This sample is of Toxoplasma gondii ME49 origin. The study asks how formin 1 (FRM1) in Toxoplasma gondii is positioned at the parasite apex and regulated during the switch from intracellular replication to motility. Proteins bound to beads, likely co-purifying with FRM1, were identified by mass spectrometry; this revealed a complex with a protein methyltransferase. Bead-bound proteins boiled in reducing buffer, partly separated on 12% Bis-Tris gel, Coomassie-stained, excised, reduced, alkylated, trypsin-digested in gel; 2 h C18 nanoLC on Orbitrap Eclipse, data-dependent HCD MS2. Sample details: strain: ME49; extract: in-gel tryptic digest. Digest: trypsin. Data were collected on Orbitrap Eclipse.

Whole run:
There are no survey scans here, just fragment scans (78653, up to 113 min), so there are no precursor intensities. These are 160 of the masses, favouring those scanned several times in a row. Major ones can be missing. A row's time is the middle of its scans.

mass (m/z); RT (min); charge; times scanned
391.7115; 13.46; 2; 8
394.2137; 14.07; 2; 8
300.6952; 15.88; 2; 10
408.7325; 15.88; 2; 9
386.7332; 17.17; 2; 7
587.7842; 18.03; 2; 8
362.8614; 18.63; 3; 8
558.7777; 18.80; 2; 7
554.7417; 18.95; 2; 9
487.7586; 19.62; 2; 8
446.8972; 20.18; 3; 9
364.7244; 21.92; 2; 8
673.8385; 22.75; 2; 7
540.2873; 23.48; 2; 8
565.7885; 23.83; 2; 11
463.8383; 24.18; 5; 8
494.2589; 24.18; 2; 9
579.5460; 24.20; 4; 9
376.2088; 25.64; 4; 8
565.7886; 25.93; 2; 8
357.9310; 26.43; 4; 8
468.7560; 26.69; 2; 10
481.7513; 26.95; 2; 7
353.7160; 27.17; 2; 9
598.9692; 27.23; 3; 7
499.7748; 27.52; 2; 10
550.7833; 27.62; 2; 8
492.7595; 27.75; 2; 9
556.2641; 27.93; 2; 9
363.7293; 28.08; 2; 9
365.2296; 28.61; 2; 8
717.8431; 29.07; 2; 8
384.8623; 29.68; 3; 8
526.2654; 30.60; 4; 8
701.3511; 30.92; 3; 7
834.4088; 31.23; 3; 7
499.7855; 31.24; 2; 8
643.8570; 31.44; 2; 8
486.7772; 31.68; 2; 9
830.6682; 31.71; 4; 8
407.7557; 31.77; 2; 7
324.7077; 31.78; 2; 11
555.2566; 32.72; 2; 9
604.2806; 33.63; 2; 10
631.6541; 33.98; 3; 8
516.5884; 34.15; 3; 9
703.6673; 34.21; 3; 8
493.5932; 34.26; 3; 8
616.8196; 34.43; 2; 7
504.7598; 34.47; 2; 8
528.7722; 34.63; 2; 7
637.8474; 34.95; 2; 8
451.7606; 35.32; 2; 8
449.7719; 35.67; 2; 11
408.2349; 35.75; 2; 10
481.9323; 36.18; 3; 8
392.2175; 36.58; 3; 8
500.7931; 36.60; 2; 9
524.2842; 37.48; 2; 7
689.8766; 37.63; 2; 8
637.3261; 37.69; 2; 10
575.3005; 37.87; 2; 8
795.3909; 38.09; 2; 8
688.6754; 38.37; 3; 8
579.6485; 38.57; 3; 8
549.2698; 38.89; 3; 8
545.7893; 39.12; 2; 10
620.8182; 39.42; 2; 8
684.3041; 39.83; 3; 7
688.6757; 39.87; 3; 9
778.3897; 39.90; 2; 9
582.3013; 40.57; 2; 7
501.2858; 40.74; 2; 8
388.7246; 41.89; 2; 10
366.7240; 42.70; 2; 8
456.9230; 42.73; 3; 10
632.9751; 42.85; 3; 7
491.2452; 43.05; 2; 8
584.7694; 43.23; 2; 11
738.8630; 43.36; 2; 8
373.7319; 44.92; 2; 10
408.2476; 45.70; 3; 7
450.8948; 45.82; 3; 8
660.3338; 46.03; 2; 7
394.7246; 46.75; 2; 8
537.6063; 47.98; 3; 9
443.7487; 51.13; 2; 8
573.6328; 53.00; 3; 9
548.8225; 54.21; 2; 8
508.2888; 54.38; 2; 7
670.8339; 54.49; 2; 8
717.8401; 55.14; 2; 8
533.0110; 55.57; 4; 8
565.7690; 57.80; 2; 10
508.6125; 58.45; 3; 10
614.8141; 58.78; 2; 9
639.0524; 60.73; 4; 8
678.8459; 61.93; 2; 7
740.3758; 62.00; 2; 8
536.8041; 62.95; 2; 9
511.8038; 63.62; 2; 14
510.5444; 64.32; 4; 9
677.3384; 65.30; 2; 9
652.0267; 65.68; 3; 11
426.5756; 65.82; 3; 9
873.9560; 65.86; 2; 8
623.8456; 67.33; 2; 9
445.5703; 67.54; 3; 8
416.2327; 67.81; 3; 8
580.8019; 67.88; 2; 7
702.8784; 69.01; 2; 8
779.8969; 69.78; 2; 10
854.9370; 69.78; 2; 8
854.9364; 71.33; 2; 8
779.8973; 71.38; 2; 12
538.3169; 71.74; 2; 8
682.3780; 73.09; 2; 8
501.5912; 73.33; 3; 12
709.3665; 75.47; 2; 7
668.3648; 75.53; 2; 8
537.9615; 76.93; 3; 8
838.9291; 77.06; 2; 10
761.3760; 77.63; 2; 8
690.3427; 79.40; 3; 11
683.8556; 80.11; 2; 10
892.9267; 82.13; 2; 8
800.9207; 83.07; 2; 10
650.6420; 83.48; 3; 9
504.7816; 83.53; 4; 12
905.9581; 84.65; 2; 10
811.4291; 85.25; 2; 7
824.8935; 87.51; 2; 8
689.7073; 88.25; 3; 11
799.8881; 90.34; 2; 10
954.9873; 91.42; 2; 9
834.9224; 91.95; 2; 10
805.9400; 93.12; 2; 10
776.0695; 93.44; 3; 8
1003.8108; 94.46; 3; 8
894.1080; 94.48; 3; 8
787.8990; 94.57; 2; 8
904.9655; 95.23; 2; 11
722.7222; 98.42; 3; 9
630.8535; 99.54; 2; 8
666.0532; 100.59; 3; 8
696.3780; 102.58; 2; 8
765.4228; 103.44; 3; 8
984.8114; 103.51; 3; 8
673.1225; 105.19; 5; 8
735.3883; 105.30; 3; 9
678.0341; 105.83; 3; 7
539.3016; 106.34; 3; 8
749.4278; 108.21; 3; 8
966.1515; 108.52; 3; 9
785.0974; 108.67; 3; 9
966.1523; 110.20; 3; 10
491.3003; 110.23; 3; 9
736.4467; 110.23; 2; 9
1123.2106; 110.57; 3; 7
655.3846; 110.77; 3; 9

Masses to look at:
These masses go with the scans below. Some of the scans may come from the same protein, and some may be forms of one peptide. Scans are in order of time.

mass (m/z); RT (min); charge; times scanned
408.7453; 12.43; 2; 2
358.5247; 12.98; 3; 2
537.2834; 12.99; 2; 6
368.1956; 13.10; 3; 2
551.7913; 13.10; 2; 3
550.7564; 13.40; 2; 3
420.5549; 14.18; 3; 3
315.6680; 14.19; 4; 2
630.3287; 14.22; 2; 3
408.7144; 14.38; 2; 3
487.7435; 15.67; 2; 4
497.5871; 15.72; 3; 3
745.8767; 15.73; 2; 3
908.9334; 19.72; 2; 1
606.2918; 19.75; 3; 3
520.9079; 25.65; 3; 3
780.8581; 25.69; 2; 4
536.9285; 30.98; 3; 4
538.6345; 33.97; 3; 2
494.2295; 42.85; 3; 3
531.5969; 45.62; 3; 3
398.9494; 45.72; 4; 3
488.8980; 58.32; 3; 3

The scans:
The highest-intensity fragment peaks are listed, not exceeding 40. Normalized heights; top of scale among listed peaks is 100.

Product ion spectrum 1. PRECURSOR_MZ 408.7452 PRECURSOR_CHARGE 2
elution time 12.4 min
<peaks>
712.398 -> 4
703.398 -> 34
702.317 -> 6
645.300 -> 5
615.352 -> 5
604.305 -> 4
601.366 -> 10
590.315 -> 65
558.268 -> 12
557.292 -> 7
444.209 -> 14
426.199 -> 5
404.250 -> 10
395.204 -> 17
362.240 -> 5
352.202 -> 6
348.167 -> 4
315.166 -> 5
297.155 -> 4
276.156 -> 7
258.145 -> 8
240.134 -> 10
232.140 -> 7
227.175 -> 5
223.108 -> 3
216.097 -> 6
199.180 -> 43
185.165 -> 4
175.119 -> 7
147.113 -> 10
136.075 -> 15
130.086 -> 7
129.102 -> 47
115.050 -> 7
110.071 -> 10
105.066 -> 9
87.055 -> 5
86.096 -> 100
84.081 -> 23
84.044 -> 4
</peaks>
Candidates, best first: {"LLGEKEK": "95%"}
Fragment assignments: 84.044 -> E-18 immonium, 84.081 -> K-17 immonium, 86.096 -> L/I immonium, 129.102 -> y1-18, 130.086 -> y1-17, 147.113 -> y1, 199.180 -> a2, 227.175 -> b2, 258.145 -> y2-18, 276.156 -> y2, 297.155 -> internal GEK-18, 315.166 -> internal GEK, 352.202 -> y6^2+, 404.250 -> y3, 444.209 -> internal GEKE, 590.315 -> y5, 703.398 -> y6

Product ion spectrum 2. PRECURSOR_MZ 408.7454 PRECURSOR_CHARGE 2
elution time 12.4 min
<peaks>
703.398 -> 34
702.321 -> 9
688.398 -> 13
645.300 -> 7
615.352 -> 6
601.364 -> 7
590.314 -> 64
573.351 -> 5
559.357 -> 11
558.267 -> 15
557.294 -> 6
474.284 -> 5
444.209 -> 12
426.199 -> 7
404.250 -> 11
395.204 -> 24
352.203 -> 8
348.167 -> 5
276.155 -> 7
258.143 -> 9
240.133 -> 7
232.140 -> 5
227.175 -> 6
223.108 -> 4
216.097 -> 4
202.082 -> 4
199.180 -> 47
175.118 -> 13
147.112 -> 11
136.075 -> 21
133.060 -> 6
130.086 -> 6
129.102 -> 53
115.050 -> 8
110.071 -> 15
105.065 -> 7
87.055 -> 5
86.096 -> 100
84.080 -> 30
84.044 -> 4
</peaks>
Same precursor as scan 1 and at about the same time. The peaks in common include scan 1's b2, y1, y2, y3, y5, y6 and y6^2+.
Candidates, best first: {"LLGEKEK": "98%"}
Fragment assignments: 84.044 -> E-18 immonium, 84.080 -> K-17 immonium, 86.096 -> L/I immonium, 129.102 -> y1-18, 130.086 -> y1-17, 147.112 -> y1, 199.180 -> a2, 227.175 -> b2, 258.143 -> y2-18, 276.155 -> y2, 352.203 -> y6^2+, 404.250 -> y3, 444.209 -> internal GEKE, 590.314 -> y5, 703.398 -> y6

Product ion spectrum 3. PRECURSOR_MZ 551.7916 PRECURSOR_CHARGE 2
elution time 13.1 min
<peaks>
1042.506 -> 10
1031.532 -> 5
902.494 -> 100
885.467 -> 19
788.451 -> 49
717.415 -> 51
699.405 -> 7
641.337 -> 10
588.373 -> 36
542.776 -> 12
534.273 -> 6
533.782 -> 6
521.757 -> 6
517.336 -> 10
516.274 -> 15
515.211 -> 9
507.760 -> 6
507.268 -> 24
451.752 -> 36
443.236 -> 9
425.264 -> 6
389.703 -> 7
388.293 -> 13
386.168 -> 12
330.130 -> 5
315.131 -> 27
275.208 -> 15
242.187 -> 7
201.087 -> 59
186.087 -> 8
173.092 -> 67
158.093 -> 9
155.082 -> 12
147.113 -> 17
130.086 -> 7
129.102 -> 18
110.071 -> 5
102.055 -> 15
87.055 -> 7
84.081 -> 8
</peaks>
Candidates, best first: {"AENAEAELKK": "99%"}
Fragment assignments: 84.081 -> K-17 immonium, 87.055 -> N immonium, 102.055 -> E immonium, 129.102 -> y1-18, 130.086 -> y1-17, 147.113 -> y1, 158.093 -> internal NA-28, 173.092 -> a2, 186.087 -> internal NA, 201.087 -> b2, 242.187 -> internal LK, 275.208 -> y2, 315.131 -> b3, 330.130 -> internal EAE, 386.168 -> b4, 388.293 -> y3, 443.236 -> y8-17^2+, 451.752 -> y8^2+, 507.268 -> y9-18^2+, 507.760 -> y9-17^2+, 515.211 -> b5, 516.274 -> y9^2+, 517.336 -> y4, 588.373 -> y5, 699.405 -> y6-18, 717.415 -> y6, 788.451 -> y7, 885.467 -> y8-17, 902.494 -> y8, 1031.532 -> y9

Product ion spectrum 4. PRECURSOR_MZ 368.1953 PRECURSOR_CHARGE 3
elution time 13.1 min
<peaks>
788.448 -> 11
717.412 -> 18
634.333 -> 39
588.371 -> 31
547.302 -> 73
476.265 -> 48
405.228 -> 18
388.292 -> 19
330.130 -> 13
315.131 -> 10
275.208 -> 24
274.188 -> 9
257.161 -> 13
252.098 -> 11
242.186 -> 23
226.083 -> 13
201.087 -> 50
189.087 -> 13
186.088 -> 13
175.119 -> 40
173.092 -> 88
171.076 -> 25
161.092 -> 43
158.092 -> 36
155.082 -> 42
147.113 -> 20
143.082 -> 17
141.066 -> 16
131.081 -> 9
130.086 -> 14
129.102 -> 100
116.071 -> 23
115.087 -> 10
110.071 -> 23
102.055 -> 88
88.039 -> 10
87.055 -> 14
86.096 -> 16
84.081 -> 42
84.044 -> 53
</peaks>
Same neutral mass as scan 3, in a different charge state and at about the same time. Recurring here: that scan's b2, b3, y1, y2, y3, y5, y6 and y7.
Candidates, best first: {"AENAEAELKK": "99%"}
Fragment assignments: 84.044 -> E-18 immonium, 84.081 -> K-17 immonium, 86.096 -> L/I immonium, 87.055 -> N immonium, 102.055 -> E immonium, 129.102 -> y1-18, 130.086 -> y1-17, 147.113 -> y1, 173.092 -> a2, 201.087 -> b2, 275.208 -> y2, 315.131 -> b3, 330.130 -> internal EAE, 388.292 -> y3, 588.371 -> y5, 717.412 -> y6, 788.448 -> y7

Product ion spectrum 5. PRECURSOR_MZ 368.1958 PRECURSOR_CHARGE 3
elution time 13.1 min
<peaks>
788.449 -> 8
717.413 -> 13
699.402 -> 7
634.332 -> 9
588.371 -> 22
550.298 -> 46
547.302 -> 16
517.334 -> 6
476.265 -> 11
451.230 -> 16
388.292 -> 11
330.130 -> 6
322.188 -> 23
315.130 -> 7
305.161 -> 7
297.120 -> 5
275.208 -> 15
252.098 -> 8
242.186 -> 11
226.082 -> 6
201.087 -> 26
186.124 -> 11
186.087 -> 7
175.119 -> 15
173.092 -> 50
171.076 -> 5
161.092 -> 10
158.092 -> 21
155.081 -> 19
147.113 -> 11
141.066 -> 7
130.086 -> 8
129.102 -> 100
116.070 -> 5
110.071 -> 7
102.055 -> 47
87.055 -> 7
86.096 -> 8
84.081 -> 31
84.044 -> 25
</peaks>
Same precursor as scan 4 and at about the same time. Recurring here: scan 4's b2, b3, y1, y2, y3, y5, y6 and y7.
Candidates, best first: {"AENAEAELKK": "99%"}
Fragment assignments: 84.044 -> E-18 immonium, 84.081 -> K-17 immonium, 86.096 -> L/I immonium, 87.055 -> N immonium, 102.055 -> E immonium, 129.102 -> y1-18, 130.086 -> y1-17, 147.113 -> y1, 173.092 -> a2, 201.087 -> b2, 275.208 -> y2, 297.120 -> b3-18, 315.130 -> b3, 330.130 -> internal EAE, 388.292 -> y3, 517.334 -> y4, 588.371 -> y5, 699.402 -> y6-18, 717.413 -> y6, 788.449 -> y7

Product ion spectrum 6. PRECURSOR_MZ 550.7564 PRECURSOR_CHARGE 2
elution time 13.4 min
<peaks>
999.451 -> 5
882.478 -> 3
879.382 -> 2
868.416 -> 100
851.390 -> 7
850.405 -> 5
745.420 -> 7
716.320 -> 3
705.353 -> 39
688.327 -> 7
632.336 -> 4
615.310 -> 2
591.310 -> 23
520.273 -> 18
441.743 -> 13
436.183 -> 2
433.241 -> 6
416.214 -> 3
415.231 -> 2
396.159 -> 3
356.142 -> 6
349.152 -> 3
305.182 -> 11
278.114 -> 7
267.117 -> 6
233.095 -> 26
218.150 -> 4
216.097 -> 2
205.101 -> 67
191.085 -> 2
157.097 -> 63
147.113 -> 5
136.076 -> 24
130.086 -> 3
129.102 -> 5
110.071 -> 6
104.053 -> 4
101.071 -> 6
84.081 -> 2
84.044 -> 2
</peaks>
Candidates, best first: {"TMYNASQSAK": "99%"}
Fragment assignments: 84.044 -> Q-17 immonium, 84.081 -> K-17 immonium, 101.071 -> Q immonium, 104.053 -> M immonium, 129.102 -> y1-18, 130.086 -> y1-17, 136.076 -> Y immonium, 147.113 -> y1, 205.101 -> a2, 216.097 -> internal SQ, 218.150 -> y2, 233.095 -> b2, 278.114 -> internal YN, 305.182 -> y3, 349.152 -> internal YNA, 396.159 -> b3, 415.231 -> y4-18, 416.214 -> y4-17, 433.241 -> y4, 436.183 -> internal YNAS, 520.273 -> y5, 591.310 -> y6, 688.327 -> y7-17, 705.353 -> y7, 850.405 -> y8-18, 851.390 -> y8-17, 868.416 -> y8, 999.451 -> y9

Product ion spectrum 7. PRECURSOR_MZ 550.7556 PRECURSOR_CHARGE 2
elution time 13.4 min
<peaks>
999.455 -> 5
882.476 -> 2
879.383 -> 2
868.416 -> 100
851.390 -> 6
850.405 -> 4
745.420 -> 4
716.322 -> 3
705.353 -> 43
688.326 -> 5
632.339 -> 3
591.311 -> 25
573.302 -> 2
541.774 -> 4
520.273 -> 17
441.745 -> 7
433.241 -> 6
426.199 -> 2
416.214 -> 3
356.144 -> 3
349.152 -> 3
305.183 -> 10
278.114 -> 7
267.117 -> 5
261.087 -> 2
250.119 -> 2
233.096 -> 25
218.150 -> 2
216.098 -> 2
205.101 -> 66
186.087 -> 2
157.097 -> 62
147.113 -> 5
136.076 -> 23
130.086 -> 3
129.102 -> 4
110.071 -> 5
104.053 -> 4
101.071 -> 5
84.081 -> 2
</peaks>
Same precursor as scan 6 and at about the same time. Shared peaks include scan 6's y2, y3, y4, y5, y6, y7, y8 and y9.
Candidates, best first: {"TMYNASQSAK": "99%"}
Fragment assignments: 84.081 -> K-17 immonium, 101.071 -> Q immonium, 104.053 -> M immonium, 129.102 -> y1-18, 130.086 -> y1-17, 136.076 -> Y immonium, 147.113 -> y1, 186.087 -> internal NA, 205.101 -> a2, 216.098 -> internal SQ, 218.150 -> y2, 233.096 -> b2, 250.119 -> internal YN-28, 278.114 -> internal YN, 305.183 -> y3, 349.152 -> internal YNA, 416.214 -> y4-17, 426.199 -> y8-17^2+, 433.241 -> y4, 520.273 -> y5, 573.302 -> y6-18, 591.311 -> y6, 688.326 -> y7-17, 705.353 -> y7, 850.405 -> y8-18, 851.390 -> y8-17, 868.416 -> y8, 999.455 -> y9

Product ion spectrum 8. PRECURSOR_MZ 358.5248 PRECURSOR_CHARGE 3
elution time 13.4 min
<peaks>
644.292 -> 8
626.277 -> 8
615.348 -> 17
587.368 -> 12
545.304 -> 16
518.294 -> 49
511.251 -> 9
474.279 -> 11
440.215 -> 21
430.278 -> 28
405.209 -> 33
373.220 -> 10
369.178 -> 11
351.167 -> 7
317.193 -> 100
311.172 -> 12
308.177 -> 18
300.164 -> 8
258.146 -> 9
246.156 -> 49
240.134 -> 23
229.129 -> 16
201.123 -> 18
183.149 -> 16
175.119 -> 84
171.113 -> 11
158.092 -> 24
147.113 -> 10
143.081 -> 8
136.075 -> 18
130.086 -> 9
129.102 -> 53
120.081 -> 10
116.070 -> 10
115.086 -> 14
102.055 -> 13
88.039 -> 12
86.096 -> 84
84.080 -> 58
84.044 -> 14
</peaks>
Candidates, best first: {"EKEAADLAAR": "99%"}
Fragment assignments: 84.044 -> E-18 immonium, 84.080 -> K-17 immonium, 86.096 -> L/I immonium, 88.039 -> D immonium, 102.055 -> a1, 115.086 -> internal AA-28, 143.081 -> internal AA, 158.092 -> y1-17, 175.119 -> y1, 229.129 -> y2-17, 240.134 -> b2-18, 246.156 -> y2, 258.146 -> b2, 300.164 -> y3-17, 317.193 -> y3, 369.178 -> b3-18, 430.278 -> y4, 440.215 -> b4-18, 511.251 -> b5-18, 545.304 -> y5, 626.277 -> b6-18, 644.292 -> b6

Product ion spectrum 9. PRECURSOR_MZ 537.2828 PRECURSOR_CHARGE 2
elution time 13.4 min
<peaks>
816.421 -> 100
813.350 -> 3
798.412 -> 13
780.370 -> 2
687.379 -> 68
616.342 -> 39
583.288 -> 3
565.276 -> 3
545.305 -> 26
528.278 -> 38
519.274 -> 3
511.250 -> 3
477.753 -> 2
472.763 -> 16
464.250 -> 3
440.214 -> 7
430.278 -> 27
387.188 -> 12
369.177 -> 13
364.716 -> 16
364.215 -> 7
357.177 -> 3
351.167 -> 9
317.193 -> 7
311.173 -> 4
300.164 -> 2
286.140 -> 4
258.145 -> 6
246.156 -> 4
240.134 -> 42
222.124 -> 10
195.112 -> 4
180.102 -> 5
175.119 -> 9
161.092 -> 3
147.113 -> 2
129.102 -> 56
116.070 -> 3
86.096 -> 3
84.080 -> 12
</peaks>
Same neutral mass as scan 8, at another charge and at about the same time. Shared peaks include that scan's b2, y1, y2, y3, y4 and y5.
Candidates, best first: {"EKEAADLAAR": "99%"}
Fragment assignments: 84.080 -> K-17 immonium, 86.096 -> L/I immonium, 175.119 -> y1, 240.134 -> b2-18, 246.156 -> y2, 258.145 -> b2, 300.164 -> y3-17, 317.193 -> y3, 369.177 -> b3-18, 387.188 -> b3, 430.278 -> y4, 440.214 -> b4-18, 464.250 -> y9-17^2+, 472.763 -> y9^2+, 511.250 -> b5-18, 528.278 -> prec-18^2+, 545.305 -> y5, 616.342 -> y6, 687.379 -> y7, 798.412 -> y8-18, 816.421 -> y8

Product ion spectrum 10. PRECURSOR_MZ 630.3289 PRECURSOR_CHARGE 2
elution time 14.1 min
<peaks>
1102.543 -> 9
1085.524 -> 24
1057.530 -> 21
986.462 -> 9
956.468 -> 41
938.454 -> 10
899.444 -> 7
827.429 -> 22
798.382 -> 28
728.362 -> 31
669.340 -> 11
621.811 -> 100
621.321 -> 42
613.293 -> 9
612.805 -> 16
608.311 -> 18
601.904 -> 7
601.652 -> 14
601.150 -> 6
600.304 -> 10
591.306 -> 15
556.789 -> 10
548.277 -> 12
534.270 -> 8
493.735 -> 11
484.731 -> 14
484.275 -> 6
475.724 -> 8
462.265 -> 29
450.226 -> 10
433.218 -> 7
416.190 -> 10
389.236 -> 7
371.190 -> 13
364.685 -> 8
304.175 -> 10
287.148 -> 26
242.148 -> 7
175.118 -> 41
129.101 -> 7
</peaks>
Candidates, best first: {"FREVHETSVR": "99%"}
Fragment assignments: 175.118 -> y1, 287.148 -> b2-17, 304.175 -> b2, 364.685 -> y6^2+, 416.190 -> b3-17, 433.218 -> b3, 462.265 -> y4, 484.731 -> b8-18^2+, 493.735 -> b8^2+, 548.277 -> y9-17^2+, 556.789 -> y9^2+, 591.306 -> y5, 621.321 -> prec-18^2+, 621.811 -> prec-17^2+, 669.340 -> b5, 728.362 -> y6, 798.382 -> b6, 827.429 -> y7, 938.454 -> y8-18, 956.468 -> y8, 986.462 -> b8, 1057.530 -> a9, 1085.524 -> b9

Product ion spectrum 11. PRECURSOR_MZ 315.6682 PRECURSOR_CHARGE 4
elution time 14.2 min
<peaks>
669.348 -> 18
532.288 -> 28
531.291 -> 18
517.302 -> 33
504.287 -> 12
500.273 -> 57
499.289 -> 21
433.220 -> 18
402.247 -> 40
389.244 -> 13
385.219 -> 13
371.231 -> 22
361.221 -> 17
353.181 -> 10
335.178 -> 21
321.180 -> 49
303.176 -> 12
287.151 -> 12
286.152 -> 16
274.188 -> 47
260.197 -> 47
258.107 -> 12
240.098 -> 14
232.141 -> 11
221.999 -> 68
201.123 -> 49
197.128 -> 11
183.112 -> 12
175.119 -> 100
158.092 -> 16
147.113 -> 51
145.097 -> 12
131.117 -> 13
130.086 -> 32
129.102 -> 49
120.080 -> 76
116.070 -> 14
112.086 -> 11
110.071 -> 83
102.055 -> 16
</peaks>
The same neutral mass as scan 10, in a different charge state and at about the same time. Shared peaks include scan 10's b3, b5 and y1.
Candidates, best first: {"FREVHETSVR": "99%"}
Fragment assignments: 102.055 -> E immonium, 110.071 -> H immonium, 112.086 -> R-17 immonium, 120.080 -> F immonium, 158.092 -> y1-17, 175.119 -> y1, 274.188 -> y2, 287.151 -> b2-17, 335.178 -> b5^2+, 361.221 -> y3, 385.219 -> internal REV, 433.220 -> b3, 532.288 -> b4, 669.348 -> b5

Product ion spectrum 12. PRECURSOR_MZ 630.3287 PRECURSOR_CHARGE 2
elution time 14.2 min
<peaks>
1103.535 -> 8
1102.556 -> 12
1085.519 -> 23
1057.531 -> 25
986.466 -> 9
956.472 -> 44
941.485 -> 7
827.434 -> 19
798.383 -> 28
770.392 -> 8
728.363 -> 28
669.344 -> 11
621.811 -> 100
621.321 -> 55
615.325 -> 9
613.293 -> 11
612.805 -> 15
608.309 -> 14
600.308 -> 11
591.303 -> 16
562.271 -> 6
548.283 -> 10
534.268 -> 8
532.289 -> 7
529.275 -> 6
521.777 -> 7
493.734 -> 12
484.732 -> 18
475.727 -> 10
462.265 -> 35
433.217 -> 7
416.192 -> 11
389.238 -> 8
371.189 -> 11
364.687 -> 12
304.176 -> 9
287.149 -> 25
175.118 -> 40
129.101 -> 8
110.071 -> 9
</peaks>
The same precursor as scan 10 and at about the same time. The peaks in common include scan 10's b9, y1, y4, y5, y6, y6^2+, y7 and y8.
Candidates, best first: {"FREVHETSVR": "99%"}
Fragment assignments: 110.071 -> H immonium, 175.118 -> y1, 287.149 -> b2-17, 304.176 -> b2, 364.687 -> y6^2+, 416.192 -> b3-17, 433.217 -> b3, 462.265 -> y4, 484.732 -> b8-18^2+, 493.734 -> b8^2+, 532.289 -> b4, 534.268 -> b9-18^2+, 548.283 -> y9-17^2+, 591.303 -> y5, 621.321 -> prec-18^2+, 621.811 -> prec-17^2+, 669.344 -> b5, 728.363 -> y6, 770.392 -> a6, 798.383 -> b6, 827.434 -> y7, 956.472 -> y8, 986.466 -> b8, 1057.531 -> a9, 1085.519 -> b9

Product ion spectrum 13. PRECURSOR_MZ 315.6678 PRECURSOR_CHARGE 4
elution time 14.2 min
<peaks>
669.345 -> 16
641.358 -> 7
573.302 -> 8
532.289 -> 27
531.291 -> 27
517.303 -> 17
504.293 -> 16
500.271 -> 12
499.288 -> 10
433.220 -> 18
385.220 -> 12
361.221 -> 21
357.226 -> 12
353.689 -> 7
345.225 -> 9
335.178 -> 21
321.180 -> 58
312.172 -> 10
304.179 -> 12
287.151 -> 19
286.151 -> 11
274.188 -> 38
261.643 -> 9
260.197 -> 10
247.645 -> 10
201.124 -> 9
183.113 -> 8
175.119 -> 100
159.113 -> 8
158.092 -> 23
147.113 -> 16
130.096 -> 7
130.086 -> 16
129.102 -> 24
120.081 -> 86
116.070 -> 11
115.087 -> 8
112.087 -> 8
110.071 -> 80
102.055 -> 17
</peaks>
The same neutral mass as scan 12, at another charge and at about the same time. Shared peaks include that scan's b2, b3, b4, b5 and y1.
Candidates, best first: {"FREVHETSVR": "99%"}
Fragment assignments: 102.055 -> E immonium, 110.071 -> H immonium, 112.087 -> R-17 immonium, 120.081 -> F immonium, 158.092 -> y1-17, 175.119 -> y1, 274.188 -> y2, 286.151 -> internal RE, 287.151 -> b2-17, 304.179 -> b2, 335.178 -> b5^2+, 361.221 -> y3, 385.220 -> internal REV, 433.220 -> b3, 504.293 -> a4, 532.289 -> b4, 573.302 -> y5-18, 641.358 -> a5, 669.345 -> b5

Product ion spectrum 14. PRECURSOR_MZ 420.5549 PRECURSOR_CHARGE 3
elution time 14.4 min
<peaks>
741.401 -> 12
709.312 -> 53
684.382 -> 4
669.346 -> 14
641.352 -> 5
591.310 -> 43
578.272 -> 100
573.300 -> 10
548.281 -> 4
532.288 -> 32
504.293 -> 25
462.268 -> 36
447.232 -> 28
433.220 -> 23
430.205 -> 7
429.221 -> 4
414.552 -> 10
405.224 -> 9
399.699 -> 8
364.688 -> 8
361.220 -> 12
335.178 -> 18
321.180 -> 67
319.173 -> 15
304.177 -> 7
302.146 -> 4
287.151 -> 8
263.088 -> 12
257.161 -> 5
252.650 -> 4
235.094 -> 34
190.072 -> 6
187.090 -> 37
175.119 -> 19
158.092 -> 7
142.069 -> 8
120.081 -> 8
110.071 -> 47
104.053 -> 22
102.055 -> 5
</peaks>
The same neutral mass as scan 12, at another charge and at about the same time. Recurring here: scan 12's b2, b3, b4, b5, y1, y4, y5 and y6^2+.
Candidates, best first: {"FREVHETSVR": "99%"}
Fragment assignments: 102.055 -> E immonium, 110.071 -> H immonium, 120.081 -> F immonium, 158.092 -> y1-17, 175.119 -> y1, 257.161 -> y2-17, 287.151 -> b2-17, 304.177 -> b2, 335.178 -> b5^2+, 361.220 -> y3, 364.688 -> y6^2+, 399.699 -> b6^2+, 405.224 -> a3, 414.552 -> prec-18^3+, 433.220 -> b3, 462.268 -> y4, 504.293 -> a4, 532.288 -> b4, 548.281 -> y9-17^2+, 573.300 -> y5-18, 591.310 -> y5, 641.352 -> a5, 669.346 -> b5

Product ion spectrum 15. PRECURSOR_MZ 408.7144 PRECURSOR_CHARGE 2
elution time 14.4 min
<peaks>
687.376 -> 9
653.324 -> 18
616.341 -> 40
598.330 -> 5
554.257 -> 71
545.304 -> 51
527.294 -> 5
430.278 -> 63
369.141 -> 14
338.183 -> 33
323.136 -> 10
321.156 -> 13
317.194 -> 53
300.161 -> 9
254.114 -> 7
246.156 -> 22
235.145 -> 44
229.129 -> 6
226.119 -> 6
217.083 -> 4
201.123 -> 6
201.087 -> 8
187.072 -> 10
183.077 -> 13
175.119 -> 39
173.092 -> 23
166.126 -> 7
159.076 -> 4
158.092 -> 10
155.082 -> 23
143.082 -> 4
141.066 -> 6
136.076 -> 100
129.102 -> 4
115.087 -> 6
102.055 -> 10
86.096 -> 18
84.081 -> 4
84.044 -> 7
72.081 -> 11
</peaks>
Relative to scan 9, this peptide measures about 257.14 Da lighter. The peaks in common include scan 9's y1, y2, y3, y4, y5, y6 and y7.
Candidates, best first: {"EAADLAAR": "99%"}
Fragment assignments: 84.044 -> E-18 immonium, 86.096 -> L/I immonium, 102.055 -> a1, 115.087 -> internal AA-28, 143.082 -> internal AA, 158.092 -> y1-17, 159.076 -> internal AD-28, 173.092 -> a2, 175.119 -> y1, 183.077 -> b2-18, 187.072 -> internal AD, 201.087 -> b2, 229.129 -> y2-17, 246.156 -> y2, 254.114 -> b3-18, 317.194 -> y3, 369.141 -> b4-18, 430.278 -> y4, 527.294 -> y5-18, 545.304 -> y5, 598.330 -> y6-18, 616.341 -> y6, 687.376 -> y7

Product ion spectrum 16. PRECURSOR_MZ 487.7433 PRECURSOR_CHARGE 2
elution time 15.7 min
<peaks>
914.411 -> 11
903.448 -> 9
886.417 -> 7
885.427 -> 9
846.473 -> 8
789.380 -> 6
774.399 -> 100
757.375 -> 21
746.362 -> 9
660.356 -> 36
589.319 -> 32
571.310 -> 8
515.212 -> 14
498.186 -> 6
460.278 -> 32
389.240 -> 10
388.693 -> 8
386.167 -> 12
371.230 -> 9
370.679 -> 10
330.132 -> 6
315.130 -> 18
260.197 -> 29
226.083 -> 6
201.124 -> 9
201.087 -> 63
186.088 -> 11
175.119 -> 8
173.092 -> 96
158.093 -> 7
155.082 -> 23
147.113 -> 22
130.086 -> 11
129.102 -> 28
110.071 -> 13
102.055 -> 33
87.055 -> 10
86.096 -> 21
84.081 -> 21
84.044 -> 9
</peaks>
Relative to scan 4, this peptide measures about 128.09 Da lighter. The peaks in common include scan 4's b2, b3 and y1. Moved by the same mass: scan 4's y3 to 260.197 (y2 here), y5 to 460.278 (y4 here), y6 to 589.319 (y5 here), y7 to 660.356 (y6 here).
Candidates, best first: {"AENAEAELK": "99%"}
Fragment assignments: 84.044 -> E-18 immonium, 84.081 -> K-17 immonium, 86.096 -> L/I immonium, 87.055 -> N immonium, 102.055 -> E immonium, 129.102 -> y1-18, 130.086 -> y1-17, 147.113 -> y1, 158.093 -> internal NA-28, 173.092 -> a2, 186.088 -> internal NA, 201.087 -> b2, 260.197 -> y2, 315.130 -> b3, 330.132 -> internal EAE, 371.230 -> y3-18, 386.167 -> b4, 389.240 -> y3, 460.278 -> y4, 498.186 -> b5-17, 515.212 -> b5, 571.310 -> y5-18, 589.319 -> y5, 660.356 -> y6, 757.375 -> y7-17, 774.399 -> y7, 885.427 -> y8-18, 886.417 -> y8-17, 903.448 -> y8

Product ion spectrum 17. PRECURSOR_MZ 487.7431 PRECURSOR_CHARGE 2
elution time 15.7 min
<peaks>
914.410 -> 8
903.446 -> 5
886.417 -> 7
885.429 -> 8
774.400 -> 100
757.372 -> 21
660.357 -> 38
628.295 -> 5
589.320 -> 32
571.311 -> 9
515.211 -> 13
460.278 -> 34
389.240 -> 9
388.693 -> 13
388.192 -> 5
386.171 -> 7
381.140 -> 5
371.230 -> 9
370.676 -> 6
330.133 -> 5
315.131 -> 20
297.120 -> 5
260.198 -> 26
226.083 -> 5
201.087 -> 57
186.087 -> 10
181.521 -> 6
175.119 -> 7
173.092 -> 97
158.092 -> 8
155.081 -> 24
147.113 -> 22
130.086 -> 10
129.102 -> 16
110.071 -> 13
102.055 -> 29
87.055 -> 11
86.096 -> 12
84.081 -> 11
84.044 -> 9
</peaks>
Same precursor as scan 16 and at about the same time. Recurring here: scan 16's y1, y2, y3, y4, y5, y6, y7 and y8.
Candidates, best first: {"AENAEAELK": "99%"}
Fragment assignments: 84.044 -> E-18 immonium, 84.081 -> K-17 immonium, 86.096 -> L/I immonium, 87.055 -> N immonium, 102.055 -> E immonium, 129.102 -> y1-18, 130.086 -> y1-17, 147.113 -> y1, 158.092 -> internal NA-28, 173.092 -> a2, 186.087 -> internal NA, 201.087 -> b2, 260.198 -> y2, 297.120 -> b3-18, 315.131 -> b3, 330.133 -> internal EAE, 371.230 -> y3-18, 386.171 -> b4, 389.240 -> y3, 460.278 -> y4, 515.211 -> b5, 571.311 -> y5-18, 589.320 -> y5, 660.357 -> y6, 757.372 -> y7-17, 774.400 -> y7, 885.429 -> y8-18, 886.417 -> y8-17, 903.446 -> y8

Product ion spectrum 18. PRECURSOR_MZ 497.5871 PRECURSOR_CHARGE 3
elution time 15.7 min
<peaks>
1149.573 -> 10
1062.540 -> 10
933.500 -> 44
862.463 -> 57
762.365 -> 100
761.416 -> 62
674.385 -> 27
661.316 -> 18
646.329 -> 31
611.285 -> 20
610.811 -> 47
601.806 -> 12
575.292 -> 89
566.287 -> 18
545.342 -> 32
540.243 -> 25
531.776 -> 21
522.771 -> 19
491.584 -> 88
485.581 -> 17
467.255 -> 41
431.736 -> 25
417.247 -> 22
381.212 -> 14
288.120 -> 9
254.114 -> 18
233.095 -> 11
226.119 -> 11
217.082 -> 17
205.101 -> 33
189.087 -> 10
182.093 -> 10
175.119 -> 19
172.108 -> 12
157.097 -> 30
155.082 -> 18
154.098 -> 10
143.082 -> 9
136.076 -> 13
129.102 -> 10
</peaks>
Candidates, best first: {"QAAASEATSEKLER": "99%"}
Fragment assignments: 143.082 -> internal AA, 172.108 -> a2, 175.119 -> y1, 182.093 -> b2-18, 189.087 -> internal TS, 217.082 -> internal SE, 254.114 -> b3-17, 288.120 -> internal ASE, 381.212 -> y6^2+, 417.247 -> y3, 431.736 -> y7^2+, 467.255 -> y8^2+, 491.584 -> prec-18^3+, 522.771 -> y9-18^2+, 531.776 -> y9^2+, 540.243 -> b6-18, 545.342 -> y4, 566.287 -> y10-18^2+, 575.292 -> y10^2+, 601.806 -> y11-18^2+, 610.811 -> y11^2+, 611.285 -> b7-18, 646.329 -> y12^2+, 674.385 -> y5, 761.416 -> y6, 862.463 -> y7, 933.500 -> y8, 1062.540 -> y9, 1149.573 -> y10

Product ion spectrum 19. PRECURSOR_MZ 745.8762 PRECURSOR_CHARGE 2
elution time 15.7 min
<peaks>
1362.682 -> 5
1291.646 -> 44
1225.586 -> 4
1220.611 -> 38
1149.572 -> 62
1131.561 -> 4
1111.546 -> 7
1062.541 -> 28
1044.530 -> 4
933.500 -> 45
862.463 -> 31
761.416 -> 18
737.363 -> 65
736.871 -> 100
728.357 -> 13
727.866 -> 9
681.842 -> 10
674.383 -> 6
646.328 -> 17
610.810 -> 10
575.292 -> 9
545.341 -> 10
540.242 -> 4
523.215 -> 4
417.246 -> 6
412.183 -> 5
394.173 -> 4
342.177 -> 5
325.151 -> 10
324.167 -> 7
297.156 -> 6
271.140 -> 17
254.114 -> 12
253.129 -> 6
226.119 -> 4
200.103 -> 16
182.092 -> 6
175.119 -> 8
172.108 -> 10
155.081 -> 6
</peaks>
The same neutral mass as scan 18, at another charge and at about the same time. The peaks in common include scan 18's y6, y7, y8, y9, y10, y10^2+, y11^2+ and y12^2+.
Candidates, best first: {"QAAASEATSEKLER": "99%"}
Fragment assignments: 172.108 -> a2, 175.119 -> y1, 182.092 -> b2-18, 200.103 -> b2, 253.129 -> b3-18, 254.114 -> b3-17, 271.140 -> b3, 324.167 -> b4-18, 325.151 -> b4-17, 342.177 -> b4, 412.183 -> b5-17, 417.246 -> y3, 540.242 -> b6-18, 545.341 -> y4, 575.292 -> y10^2+, 610.810 -> y11^2+, 646.328 -> y12^2+, 674.383 -> y5, 681.842 -> y13^2+, 736.871 -> prec-18^2+, 737.363 -> prec-17^2+, 761.416 -> y6, 862.463 -> y7, 933.500 -> y8, 1044.530 -> y9-18, 1062.541 -> y9, 1131.561 -> y10-18, 1149.572 -> y10, 1220.611 -> y11, 1291.646 -> y12, 1362.682 -> y13

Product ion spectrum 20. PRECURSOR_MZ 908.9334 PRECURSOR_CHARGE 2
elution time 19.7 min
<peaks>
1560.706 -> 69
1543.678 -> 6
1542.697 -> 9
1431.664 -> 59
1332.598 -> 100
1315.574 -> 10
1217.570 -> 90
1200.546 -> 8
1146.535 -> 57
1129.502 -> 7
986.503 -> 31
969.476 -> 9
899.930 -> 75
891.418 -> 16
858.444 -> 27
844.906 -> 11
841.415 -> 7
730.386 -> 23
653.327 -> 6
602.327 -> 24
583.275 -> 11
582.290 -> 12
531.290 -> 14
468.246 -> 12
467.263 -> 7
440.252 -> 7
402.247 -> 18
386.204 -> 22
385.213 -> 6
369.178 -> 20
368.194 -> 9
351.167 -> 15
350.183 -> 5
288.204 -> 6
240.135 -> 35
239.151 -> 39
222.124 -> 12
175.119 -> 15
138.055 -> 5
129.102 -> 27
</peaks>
Candidates, best first: {"QKEVDAC[+57.0215]QQQAENLR": "99%"}
Fragment assignments: 175.119 -> y1, 239.151 -> b2-18, 240.135 -> b2-17, 288.204 -> y2, 368.194 -> b3-18, 369.178 -> b3-17, 386.204 -> b3, 402.247 -> y3, 467.263 -> b4-18, 468.246 -> b4-17, 531.290 -> y4, 582.290 -> b5-18, 583.275 -> b5-17, 602.327 -> y5, 653.327 -> b6-18, 730.386 -> y6, 841.415 -> y7-17, 844.906 -> y14^2+, 858.444 -> y7, 899.930 -> prec-18^2+, 969.476 -> y8-17, 986.503 -> y8, 1129.502 -> y9-17, 1146.535 -> y9, 1200.546 -> y10-17, 1217.570 -> y10, 1315.574 -> y11-17, 1332.598 -> y11, 1431.664 -> y12, 1542.697 -> y13-18, 1543.678 -> y13-17, 1560.706 -> y13

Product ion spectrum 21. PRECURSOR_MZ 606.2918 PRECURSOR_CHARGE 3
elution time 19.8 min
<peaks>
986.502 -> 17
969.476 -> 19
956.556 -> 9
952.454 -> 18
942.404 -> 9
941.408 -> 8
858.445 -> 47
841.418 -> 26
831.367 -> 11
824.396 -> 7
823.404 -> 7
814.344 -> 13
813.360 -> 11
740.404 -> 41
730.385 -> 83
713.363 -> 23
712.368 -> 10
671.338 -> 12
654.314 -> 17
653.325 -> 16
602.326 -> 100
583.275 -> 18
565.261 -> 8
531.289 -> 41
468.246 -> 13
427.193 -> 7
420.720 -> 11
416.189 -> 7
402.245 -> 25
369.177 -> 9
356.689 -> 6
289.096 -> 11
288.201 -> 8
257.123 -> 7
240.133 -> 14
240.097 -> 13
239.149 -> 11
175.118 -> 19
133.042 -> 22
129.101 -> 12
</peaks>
Same neutral mass as scan 20, at another charge and at about the same time. The peaks in common include that scan's y1, y2, y3, y4, y5, y6, y7 and y8.
Candidates, best first: {"QKEVDAC[+57.0215]QQQAENLR": "99%"}
Fragment assignments: 133.042 -> C(cam) immonium, 175.118 -> y1, 239.149 -> b2-18, 240.133 -> b2-17, 257.123 -> internal QQ, 288.201 -> y2, 289.096 -> internal C[+57.0215]Q, 356.689 -> y6-18^2+, 369.177 -> b3-17, 402.245 -> y3, 416.189 -> b7^2+, 420.720 -> y7-18^2+, 468.246 -> b4-17, 531.289 -> y4, 565.261 -> y9-17^2+, 583.275 -> b5-17, 602.326 -> y5, 653.325 -> b6-18, 654.314 -> b6-17, 671.338 -> b6, 712.368 -> y6-18, 713.363 -> y6-17, 730.385 -> y6, 813.360 -> b7-18, 814.344 -> b7-17, 831.367 -> b7, 841.418 -> y7-17, 858.445 -> y7, 941.408 -> b8-18, 942.404 -> b8-17, 969.476 -> y8-17, 986.502 -> y8

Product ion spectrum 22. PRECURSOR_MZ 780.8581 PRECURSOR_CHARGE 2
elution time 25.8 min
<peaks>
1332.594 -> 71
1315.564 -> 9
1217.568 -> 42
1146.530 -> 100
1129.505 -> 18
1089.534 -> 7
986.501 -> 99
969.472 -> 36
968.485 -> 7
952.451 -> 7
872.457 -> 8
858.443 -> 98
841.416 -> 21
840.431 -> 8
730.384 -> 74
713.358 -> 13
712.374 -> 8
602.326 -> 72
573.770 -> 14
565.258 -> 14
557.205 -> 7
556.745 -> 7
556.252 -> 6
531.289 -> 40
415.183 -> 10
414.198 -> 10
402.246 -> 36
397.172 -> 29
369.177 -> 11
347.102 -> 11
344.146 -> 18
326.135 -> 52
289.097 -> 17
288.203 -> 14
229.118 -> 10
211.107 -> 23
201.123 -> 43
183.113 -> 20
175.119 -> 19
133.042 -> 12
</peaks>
Relative to scan 20, the neutral mass is about 256.15 Da lighter. Shared peaks include that scan's y4, y5, y6, y7, y8, y9, y10 and y11.
Candidates, best first: {"EVDAC[+57.0215]QQQAENLR": "99%"}
Fragment assignments: 133.042 -> C(cam) immonium, 175.119 -> y1, 201.123 -> a2, 211.107 -> b2-18, 229.118 -> b2, 288.203 -> y2, 289.097 -> internal C[+57.0215]Q, 326.135 -> b3-18, 344.146 -> b3, 347.102 -> internal DAC[+57.0215], 397.172 -> b4-18, 402.246 -> y3, 415.183 -> b4, 531.289 -> y4, 557.205 -> b5-18, 565.258 -> y9-17^2+, 573.770 -> y9^2+, 602.326 -> y5, 712.374 -> y6-18, 713.358 -> y6-17, 730.384 -> y6, 840.431 -> y7-18, 841.416 -> y7-17, 858.443 -> y7, 968.485 -> y8-18, 969.472 -> y8-17, 986.501 -> y8, 1129.505 -> y9-17, 1146.530 -> y9, 1217.568 -> y10, 1315.564 -> y11-17, 1332.594 -> y11

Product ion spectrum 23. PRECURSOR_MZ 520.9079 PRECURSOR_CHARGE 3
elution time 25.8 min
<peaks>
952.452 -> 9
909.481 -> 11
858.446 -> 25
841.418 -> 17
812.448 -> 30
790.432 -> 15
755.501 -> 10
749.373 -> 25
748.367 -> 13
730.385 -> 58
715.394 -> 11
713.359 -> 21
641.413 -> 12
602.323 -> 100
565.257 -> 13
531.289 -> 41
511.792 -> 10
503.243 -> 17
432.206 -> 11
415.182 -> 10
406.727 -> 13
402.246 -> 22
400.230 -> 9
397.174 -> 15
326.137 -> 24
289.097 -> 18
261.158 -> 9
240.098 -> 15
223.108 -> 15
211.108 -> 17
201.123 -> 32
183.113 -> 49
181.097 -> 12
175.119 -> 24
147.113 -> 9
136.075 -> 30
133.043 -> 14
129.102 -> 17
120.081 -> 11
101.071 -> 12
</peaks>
Same neutral mass as scan 22, in a different charge state and at about the same time. Recurring here: that scan's b4, y1, y3, y4, y5, y6 and y7.
Candidates, best first: {"EVDAC[+57.0215]QQQAENLR": "99%"}
Fragment assignments: 101.071 -> Q immonium, 133.043 -> C(cam) immonium, 175.119 -> y1, 201.123 -> a2, 211.108 -> b2-18, 289.097 -> internal C[+57.0215]Q, 326.137 -> b3-18, 397.174 -> b4-18, 402.246 -> y3, 415.182 -> b4, 531.289 -> y4, 565.257 -> y9-17^2+, 602.323 -> y5, 713.359 -> y6-17, 730.385 -> y6, 841.418 -> y7-17, 858.446 -> y7

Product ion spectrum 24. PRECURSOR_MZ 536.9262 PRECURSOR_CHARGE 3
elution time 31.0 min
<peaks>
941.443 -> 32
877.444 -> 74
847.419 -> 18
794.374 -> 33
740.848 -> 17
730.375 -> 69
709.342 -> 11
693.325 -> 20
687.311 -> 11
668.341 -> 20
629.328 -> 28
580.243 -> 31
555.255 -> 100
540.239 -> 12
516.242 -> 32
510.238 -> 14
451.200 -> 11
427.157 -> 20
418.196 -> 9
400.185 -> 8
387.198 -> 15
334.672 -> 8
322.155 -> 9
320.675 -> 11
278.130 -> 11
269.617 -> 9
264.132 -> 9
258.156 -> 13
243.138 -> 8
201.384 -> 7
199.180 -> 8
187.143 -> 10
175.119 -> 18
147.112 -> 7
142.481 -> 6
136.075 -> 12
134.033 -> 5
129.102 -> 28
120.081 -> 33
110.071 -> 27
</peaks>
Candidates, best first: {"KSSDHIFTIEEM[+15.9949]R": "99%"}
Fragment assignments: 110.071 -> H immonium, 120.081 -> F immonium, 175.119 -> y1, 258.156 -> y2-64, 269.617 -> b5-17^2+, 278.130 -> b5^2+, 322.155 -> y2, 334.672 -> b6^2+, 387.198 -> y3-64, 400.185 -> b4-18, 418.196 -> b4, 427.157 -> internal SSDH, 451.200 -> y3, 516.242 -> y4-64, 555.255 -> b5, 580.243 -> y4, 629.328 -> y5-64, 668.341 -> b6, 693.325 -> y5, 730.375 -> y6-64, 740.848 -> y12^2+, 794.374 -> y6, 877.444 -> y7-64, 941.443 -> y7

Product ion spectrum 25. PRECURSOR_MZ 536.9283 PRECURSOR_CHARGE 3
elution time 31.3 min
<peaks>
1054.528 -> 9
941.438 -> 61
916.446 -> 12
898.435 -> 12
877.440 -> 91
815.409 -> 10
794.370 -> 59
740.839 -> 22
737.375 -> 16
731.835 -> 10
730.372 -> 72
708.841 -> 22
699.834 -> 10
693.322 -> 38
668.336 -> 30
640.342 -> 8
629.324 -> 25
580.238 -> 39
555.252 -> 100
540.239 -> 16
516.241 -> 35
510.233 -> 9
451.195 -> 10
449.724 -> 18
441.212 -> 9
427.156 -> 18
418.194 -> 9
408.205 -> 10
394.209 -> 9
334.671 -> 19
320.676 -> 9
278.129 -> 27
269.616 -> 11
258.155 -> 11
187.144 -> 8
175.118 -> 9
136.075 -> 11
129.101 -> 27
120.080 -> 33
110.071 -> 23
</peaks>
The same precursor as scan 24 and at about the same time. The peaks in common include scan 24's b6^2+, y1, y3, y4, y5, y6, y7 and y12^2+.
Candidates, best first: {"KSSDHIFTIEEM[+15.9949]R": "99%"}
Fragment assignments: 110.071 -> H immonium, 120.080 -> F immonium, 175.118 -> y1, 258.155 -> y2-64, 269.616 -> b5-17^2+, 278.129 -> b5^2+, 334.671 -> b6^2+, 408.205 -> b7^2+, 418.194 -> b4, 427.156 -> internal SSDH, 449.724 -> b8-18^2+, 451.195 -> y3, 516.241 -> y4-64, 555.252 -> b5, 580.238 -> y4, 629.324 -> y5-64, 640.342 -> a6, 668.336 -> b6, 693.322 -> y5, 708.841 -> y12-64^2+, 730.372 -> y6-64, 731.835 -> y12-18^2+, 740.839 -> y12^2+, 794.370 -> y6, 815.409 -> b7, 877.440 -> y7-64, 898.435 -> b8-18, 916.446 -> b8, 941.438 -> y7, 1054.528 -> y8

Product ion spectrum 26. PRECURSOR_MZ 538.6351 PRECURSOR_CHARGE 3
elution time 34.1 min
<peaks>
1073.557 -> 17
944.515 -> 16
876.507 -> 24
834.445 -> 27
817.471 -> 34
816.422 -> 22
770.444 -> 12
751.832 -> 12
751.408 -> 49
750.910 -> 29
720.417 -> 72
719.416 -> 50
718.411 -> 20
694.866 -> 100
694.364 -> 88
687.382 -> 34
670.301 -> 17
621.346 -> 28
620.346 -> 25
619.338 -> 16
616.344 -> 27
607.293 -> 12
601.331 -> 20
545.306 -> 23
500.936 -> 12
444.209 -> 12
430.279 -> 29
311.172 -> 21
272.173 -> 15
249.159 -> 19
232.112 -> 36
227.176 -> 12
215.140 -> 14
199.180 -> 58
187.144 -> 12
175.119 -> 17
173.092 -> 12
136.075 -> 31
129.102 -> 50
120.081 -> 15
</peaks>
Against scan 8, this peptide measures about 540.33 Da heavier. Recurring here: scan 8's y1, y4 and y5.
Candidates, best first: {"LLGEKEKEAADLAAR": "99%"}
Fragment assignments: 175.119 -> y1, 199.180 -> a2, 227.176 -> b2, 430.279 -> y4, 444.209 -> internal GEKE, 500.936 -> y14^3+, 545.306 -> y5, 601.331 -> y11^2+, 616.344 -> y6, 687.382 -> y7, 694.364 -> y13^2+, 694.866 -> y13^2+ iso1, 750.910 -> y14^2+, 751.408 -> y14^2+ iso1, 816.422 -> y8, 944.515 -> y9, 1073.557 -> y10

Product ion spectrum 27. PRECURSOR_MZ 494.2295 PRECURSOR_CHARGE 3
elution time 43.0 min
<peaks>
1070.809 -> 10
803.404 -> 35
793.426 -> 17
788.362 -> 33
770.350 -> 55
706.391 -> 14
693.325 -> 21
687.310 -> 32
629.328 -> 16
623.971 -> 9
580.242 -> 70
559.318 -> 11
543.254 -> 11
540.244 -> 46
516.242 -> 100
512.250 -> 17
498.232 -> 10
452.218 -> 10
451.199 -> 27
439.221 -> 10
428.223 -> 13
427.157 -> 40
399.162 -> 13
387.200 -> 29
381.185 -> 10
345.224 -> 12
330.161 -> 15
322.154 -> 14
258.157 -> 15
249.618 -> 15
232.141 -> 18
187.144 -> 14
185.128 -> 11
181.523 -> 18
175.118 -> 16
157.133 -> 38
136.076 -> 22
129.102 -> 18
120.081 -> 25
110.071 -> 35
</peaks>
Relative to scan 24, the neutral mass is about 128.09 Da lighter. The peaks in common include that scan's y1, y2, y3, y4 and y5. Moved by the same mass: scan 24's b5 to 427.157 (b4 here), b6 to 540.244 (b5 here).
Candidates, best first: {"SSDHIFTIEEM[+15.9949]R": "99%"}
Fragment assignments: 110.071 -> H immonium, 120.081 -> F immonium, 175.118 -> y1, 258.157 -> y2-64, 322.154 -> y2, 387.200 -> y3-64, 399.162 -> a4, 427.157 -> b4, 451.199 -> y3, 512.250 -> a5, 516.242 -> y4-64, 540.244 -> b5, 580.242 -> y4, 629.328 -> y5-64, 687.310 -> b6, 693.325 -> y5, 770.350 -> b7-18, 788.362 -> b7
Likely interfering peptide: NYHRPNNFHSFDVLGR (4+, m/z 493.99): 232.141 -> y2, 345.224 -> y3, 559.318 -> y5, 706.391 -> y6, 793.426 -> y7

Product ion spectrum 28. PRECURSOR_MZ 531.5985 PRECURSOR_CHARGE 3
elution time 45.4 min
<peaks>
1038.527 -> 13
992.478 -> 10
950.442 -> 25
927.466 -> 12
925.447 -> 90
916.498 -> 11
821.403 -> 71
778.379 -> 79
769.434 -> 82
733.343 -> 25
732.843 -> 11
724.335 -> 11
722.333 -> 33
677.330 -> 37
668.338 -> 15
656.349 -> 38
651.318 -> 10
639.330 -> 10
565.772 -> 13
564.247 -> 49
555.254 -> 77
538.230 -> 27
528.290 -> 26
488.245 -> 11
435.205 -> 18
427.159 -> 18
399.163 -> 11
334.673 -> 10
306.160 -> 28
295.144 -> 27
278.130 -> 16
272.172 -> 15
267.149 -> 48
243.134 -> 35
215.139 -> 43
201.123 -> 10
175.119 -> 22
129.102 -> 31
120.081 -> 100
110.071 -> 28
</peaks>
Compared with scan 24, the neutral mass is about 15.98 Da lighter. The peaks in common include scan 24's b5, b5^2+, b6, b6^2+ and y1. Moved by the same mass, divided by the ion's charge: scan 24's y4 to 564.247, y5 to 677.330, y6 to 778.379, y7 to 925.447, y12^2+ to 732.843.
Candidates, best first: {"KSSDHIFTIEEMR": "99%"}
Fragment assignments: 110.071 -> H immonium, 120.081 -> F immonium, 175.119 -> y1, 215.139 -> internal TI, 243.134 -> internal IE, 278.130 -> b5^2+, 306.160 -> y2, 334.673 -> b6^2+, 427.159 -> internal SSDH, 435.205 -> y3, 538.230 -> b5-17, 555.254 -> b5, 564.247 -> y4, 668.338 -> b6, 677.330 -> y5, 724.335 -> y12-17^2+, 732.843 -> y12^2+, 778.379 -> y6, 925.447 -> y7, 1038.527 -> y8
Likely interfering peptide: FFLQQQPR (2+, m/z 532.29): 272.172 -> y2, 295.144 -> b2, 528.290 -> y4, 656.349 -> y5, 769.434 -> y6, 916.498 -> y7

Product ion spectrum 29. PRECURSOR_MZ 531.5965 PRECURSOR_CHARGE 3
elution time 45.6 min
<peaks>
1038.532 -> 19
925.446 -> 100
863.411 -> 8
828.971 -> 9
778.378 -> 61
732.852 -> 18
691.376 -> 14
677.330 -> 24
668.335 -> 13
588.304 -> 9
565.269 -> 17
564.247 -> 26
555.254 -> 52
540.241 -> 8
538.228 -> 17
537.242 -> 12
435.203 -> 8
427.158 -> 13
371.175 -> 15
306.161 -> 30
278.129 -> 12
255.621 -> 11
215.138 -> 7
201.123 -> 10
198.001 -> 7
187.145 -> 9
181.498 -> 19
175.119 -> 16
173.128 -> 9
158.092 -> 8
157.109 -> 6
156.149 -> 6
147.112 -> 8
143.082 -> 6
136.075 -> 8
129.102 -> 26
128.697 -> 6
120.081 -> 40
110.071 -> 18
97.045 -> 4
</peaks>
Same precursor as scan 28 and at about the same time. The peaks in common include scan 28's y2, y3, y4, y5, y6, y7, y8 and y12^2+.
Candidates, best first: {"KSSDHIFTIEEMR": "99%"}
Fragment assignments: 110.071 -> H immonium, 120.081 -> F immonium, 143.082 -> b3-18^2+, 157.109 -> y1-18, 158.092 -> y1-17, 175.119 -> y1, 187.145 -> internal TI-28, 215.138 -> internal TI, 278.129 -> b5^2+, 306.161 -> y2, 427.158 -> internal SSDH, 435.203 -> y3, 537.242 -> b5-18, 538.228 -> b5-17, 555.254 -> b5, 564.247 -> y4, 588.304 -> y9^2+, 668.335 -> b6, 677.330 -> y5, 732.852 -> y12^2+, 778.378 -> y6, 925.446 -> y7, 1038.532 -> y8

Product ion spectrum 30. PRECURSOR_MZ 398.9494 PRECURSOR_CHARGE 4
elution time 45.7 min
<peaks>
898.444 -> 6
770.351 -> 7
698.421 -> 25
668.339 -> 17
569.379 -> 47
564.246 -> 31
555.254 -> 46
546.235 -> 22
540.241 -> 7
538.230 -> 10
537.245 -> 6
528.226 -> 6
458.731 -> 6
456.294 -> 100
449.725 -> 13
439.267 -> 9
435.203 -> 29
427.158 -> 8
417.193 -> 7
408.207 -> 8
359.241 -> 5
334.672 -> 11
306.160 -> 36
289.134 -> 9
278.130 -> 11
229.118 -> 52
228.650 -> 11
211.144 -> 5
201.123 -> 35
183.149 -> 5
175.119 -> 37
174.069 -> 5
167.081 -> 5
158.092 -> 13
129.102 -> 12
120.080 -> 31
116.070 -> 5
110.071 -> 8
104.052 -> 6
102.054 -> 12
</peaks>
Same neutral mass as scan 29, in a different charge state and at about the same time. Recurring here: scan 29's b5, b5^2+, b6, y1, y2, y3 and y4.
Candidates, best first: {"KSSDHIFTIEEMR": "99%"}
Fragment assignments: 102.054 -> E immonium, 104.052 -> M immonium, 110.071 -> H immonium, 120.080 -> F immonium, 158.092 -> y1-17, 175.119 -> y1, 278.130 -> b5^2+, 289.134 -> y2-17, 306.160 -> y2, 334.672 -> b6^2+, 408.207 -> b7^2+, 417.193 -> y3-18, 427.158 -> internal SSDH, 435.203 -> y3, 449.725 -> b8-18^2+, 458.731 -> b8^2+, 537.245 -> b5-18, 538.230 -> b5-17, 546.235 -> y4-18, 555.254 -> b5, 564.246 -> y4, 668.339 -> b6, 898.444 -> b8-18
Likely interfering peptide: VEIPLAR (2+, m/z 399.25): 229.118 -> b2, 359.241 -> y3, 456.294 -> y4, 569.379 -> y5, 698.421 -> y6

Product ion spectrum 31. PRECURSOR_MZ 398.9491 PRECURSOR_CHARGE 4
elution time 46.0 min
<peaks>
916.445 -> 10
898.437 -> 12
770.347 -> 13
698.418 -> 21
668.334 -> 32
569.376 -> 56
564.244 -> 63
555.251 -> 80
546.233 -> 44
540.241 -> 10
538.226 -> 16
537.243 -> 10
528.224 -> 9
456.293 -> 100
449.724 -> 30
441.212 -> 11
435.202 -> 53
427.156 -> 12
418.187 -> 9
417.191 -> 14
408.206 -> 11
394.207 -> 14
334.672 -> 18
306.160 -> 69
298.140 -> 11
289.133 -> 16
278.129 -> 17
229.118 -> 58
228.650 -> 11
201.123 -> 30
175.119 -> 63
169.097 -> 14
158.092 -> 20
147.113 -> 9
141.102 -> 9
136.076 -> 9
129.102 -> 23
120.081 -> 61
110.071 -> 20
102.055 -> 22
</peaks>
Same neutral mass as scan 29, at another charge and at about the same time. Recurring here: scan 29's b5, b5^2+, b6, y1, y2, y3 and y4.
Candidates, best first: {"KSSDHIFTIEEMR": "99%"}
Fragment assignments: 102.055 -> E immonium, 110.071 -> H immonium, 120.081 -> F immonium, 158.092 -> y1-17, 175.119 -> y1, 278.129 -> b5^2+, 289.133 -> y2-17, 306.160 -> y2, 334.672 -> b6^2+, 408.206 -> b7^2+, 417.191 -> y3-18, 427.156 -> internal SSDH, 435.202 -> y3, 449.724 -> b8-18^2+, 537.243 -> b5-18, 538.226 -> b5-17, 546.233 -> y4-18, 555.251 -> b5, 564.244 -> y4, 668.334 -> b6, 898.437 -> b8-18, 916.445 -> b8

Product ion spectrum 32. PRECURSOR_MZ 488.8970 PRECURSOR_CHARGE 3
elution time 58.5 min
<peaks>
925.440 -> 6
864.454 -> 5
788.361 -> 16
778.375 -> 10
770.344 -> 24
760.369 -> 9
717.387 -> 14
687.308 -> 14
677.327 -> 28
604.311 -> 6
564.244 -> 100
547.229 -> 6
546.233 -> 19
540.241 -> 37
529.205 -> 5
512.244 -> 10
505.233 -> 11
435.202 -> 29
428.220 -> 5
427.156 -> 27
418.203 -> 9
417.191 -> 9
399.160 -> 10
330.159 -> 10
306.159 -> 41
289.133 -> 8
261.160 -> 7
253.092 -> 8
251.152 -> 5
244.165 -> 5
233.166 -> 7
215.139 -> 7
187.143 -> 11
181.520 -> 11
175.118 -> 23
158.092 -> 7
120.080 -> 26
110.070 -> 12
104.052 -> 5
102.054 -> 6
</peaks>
Relative to scan 27, the neutral mass is about 16.00 Da lighter. The peaks in common include that scan's b4, b5, b6, b7 and y1. Moved by the same mass: that scan's y2 to 306.159, y3 to 435.202, y4 to 564.244, y5 to 677.327.
Candidates, best first: {"SSDHIFTIEEMR": "99%"}
Fragment assignments: 102.054 -> E immonium, 104.052 -> M immonium, 110.070 -> H immonium, 120.080 -> F immonium, 158.092 -> y1-17, 175.118 -> y1, 187.143 -> internal TI-28, 215.139 -> internal TI, 233.166 -> internal IF-28, 251.152 -> internal HI, 253.092 -> internal DH, 261.160 -> internal IF, 289.133 -> y2-17, 306.159 -> y2, 330.159 -> y5-18^2+, 399.160 -> a4, 417.191 -> y3-18, 427.156 -> b4, 435.202 -> y3, 512.244 -> a5, 540.241 -> b5, 546.233 -> y4-18, 564.244 -> y4, 677.327 -> y5, 687.308 -> b6, 760.369 -> y6-18, 770.344 -> b7-18, 778.375 -> y6, 788.361 -> b7, 925.440 -> y7

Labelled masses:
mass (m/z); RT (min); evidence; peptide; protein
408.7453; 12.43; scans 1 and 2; LLGEKEK; Transmembrane protein (A0A125YIQ9)
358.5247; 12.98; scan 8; EKEAADLAAR; Transmembrane protein (A0A125YIQ9)
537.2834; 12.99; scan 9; EKEAADLAAR; Transmembrane protein (A0A125YIQ9)
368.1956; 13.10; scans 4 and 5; AENAEAELKK; Transmembrane protein (A0A125YIQ9)
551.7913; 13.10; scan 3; AENAEAELKK; Transmembrane protein (A0A125YIQ9)
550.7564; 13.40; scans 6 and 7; TMYNASQSAK; Transmembrane protein (A0A125YIQ9)
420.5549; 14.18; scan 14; FREVHETSVR; Transmembrane protein (A0A125YIQ9)
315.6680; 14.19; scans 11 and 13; FREVHETSVR; Transmembrane protein (A0A125YIQ9)
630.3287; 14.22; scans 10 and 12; FREVHETSVR; Transmembrane protein (A0A125YIQ9)
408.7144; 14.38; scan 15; EAADLAAR; Transmembrane protein (A0A125YIQ9)
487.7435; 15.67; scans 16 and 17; AENAEAELK; Transmembrane protein (A0A125YIQ9)
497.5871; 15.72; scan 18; QAAASEATSEKLER; Transmembrane protein (A0A125YIQ9)
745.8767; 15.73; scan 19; QAAASEATSEKLER; Transmembrane protein (A0A125YIQ9)
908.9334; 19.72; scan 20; QKEVDAC[+57.0215]QQQAENLR; Transmembrane protein (A0A125YIQ9)
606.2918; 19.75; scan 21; QKEVDAC[+57.0215]QQQAENLR; Transmembrane protein (A0A125YIQ9)
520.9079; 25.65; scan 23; EVDAC[+57.0215]QQQAENLR; Transmembrane protein (A0A125YIQ9)
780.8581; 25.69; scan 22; EVDAC[+57.0215]QQQAENLR; Transmembrane protein (A0A125YIQ9)
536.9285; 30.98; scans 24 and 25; KSSDHIFTIEEM[+15.9949]R; Transmembrane protein (A0A125YIQ9)
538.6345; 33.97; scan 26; LLGEKEKEAADLAAR; Transmembrane protein (A0A125YIQ9)
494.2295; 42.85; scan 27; SSDHIFTIEEM[+15.9949]R; Transmembrane protein (A0A125YIQ9)
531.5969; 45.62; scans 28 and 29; KSSDHIFTIEEMR; Transmembrane protein (A0A125YIQ9)
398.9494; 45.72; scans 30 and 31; KSSDHIFTIEEMR; Transmembrane protein (A0A125YIQ9)
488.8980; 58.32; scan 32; SSDHIFTIEEMR; Transmembrane protein (A0A125YIQ9)

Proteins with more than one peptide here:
- Scans 1, 2, 3, 4, 5, 6, 7, 8, 9, 10, 11, 12, 13, 14, 15, 16, 17, 18, 19, 20, 21, 22, 23, 24, 25, 26, 27, 28, 29, 30, 31 and 32: 13 peptides of Transmembrane protein (TGME49_313080, A0A125YIQ9). These scans cover residues 97-116, 126-150, 164-177, 199-213 and 233-245 of its 455 residues.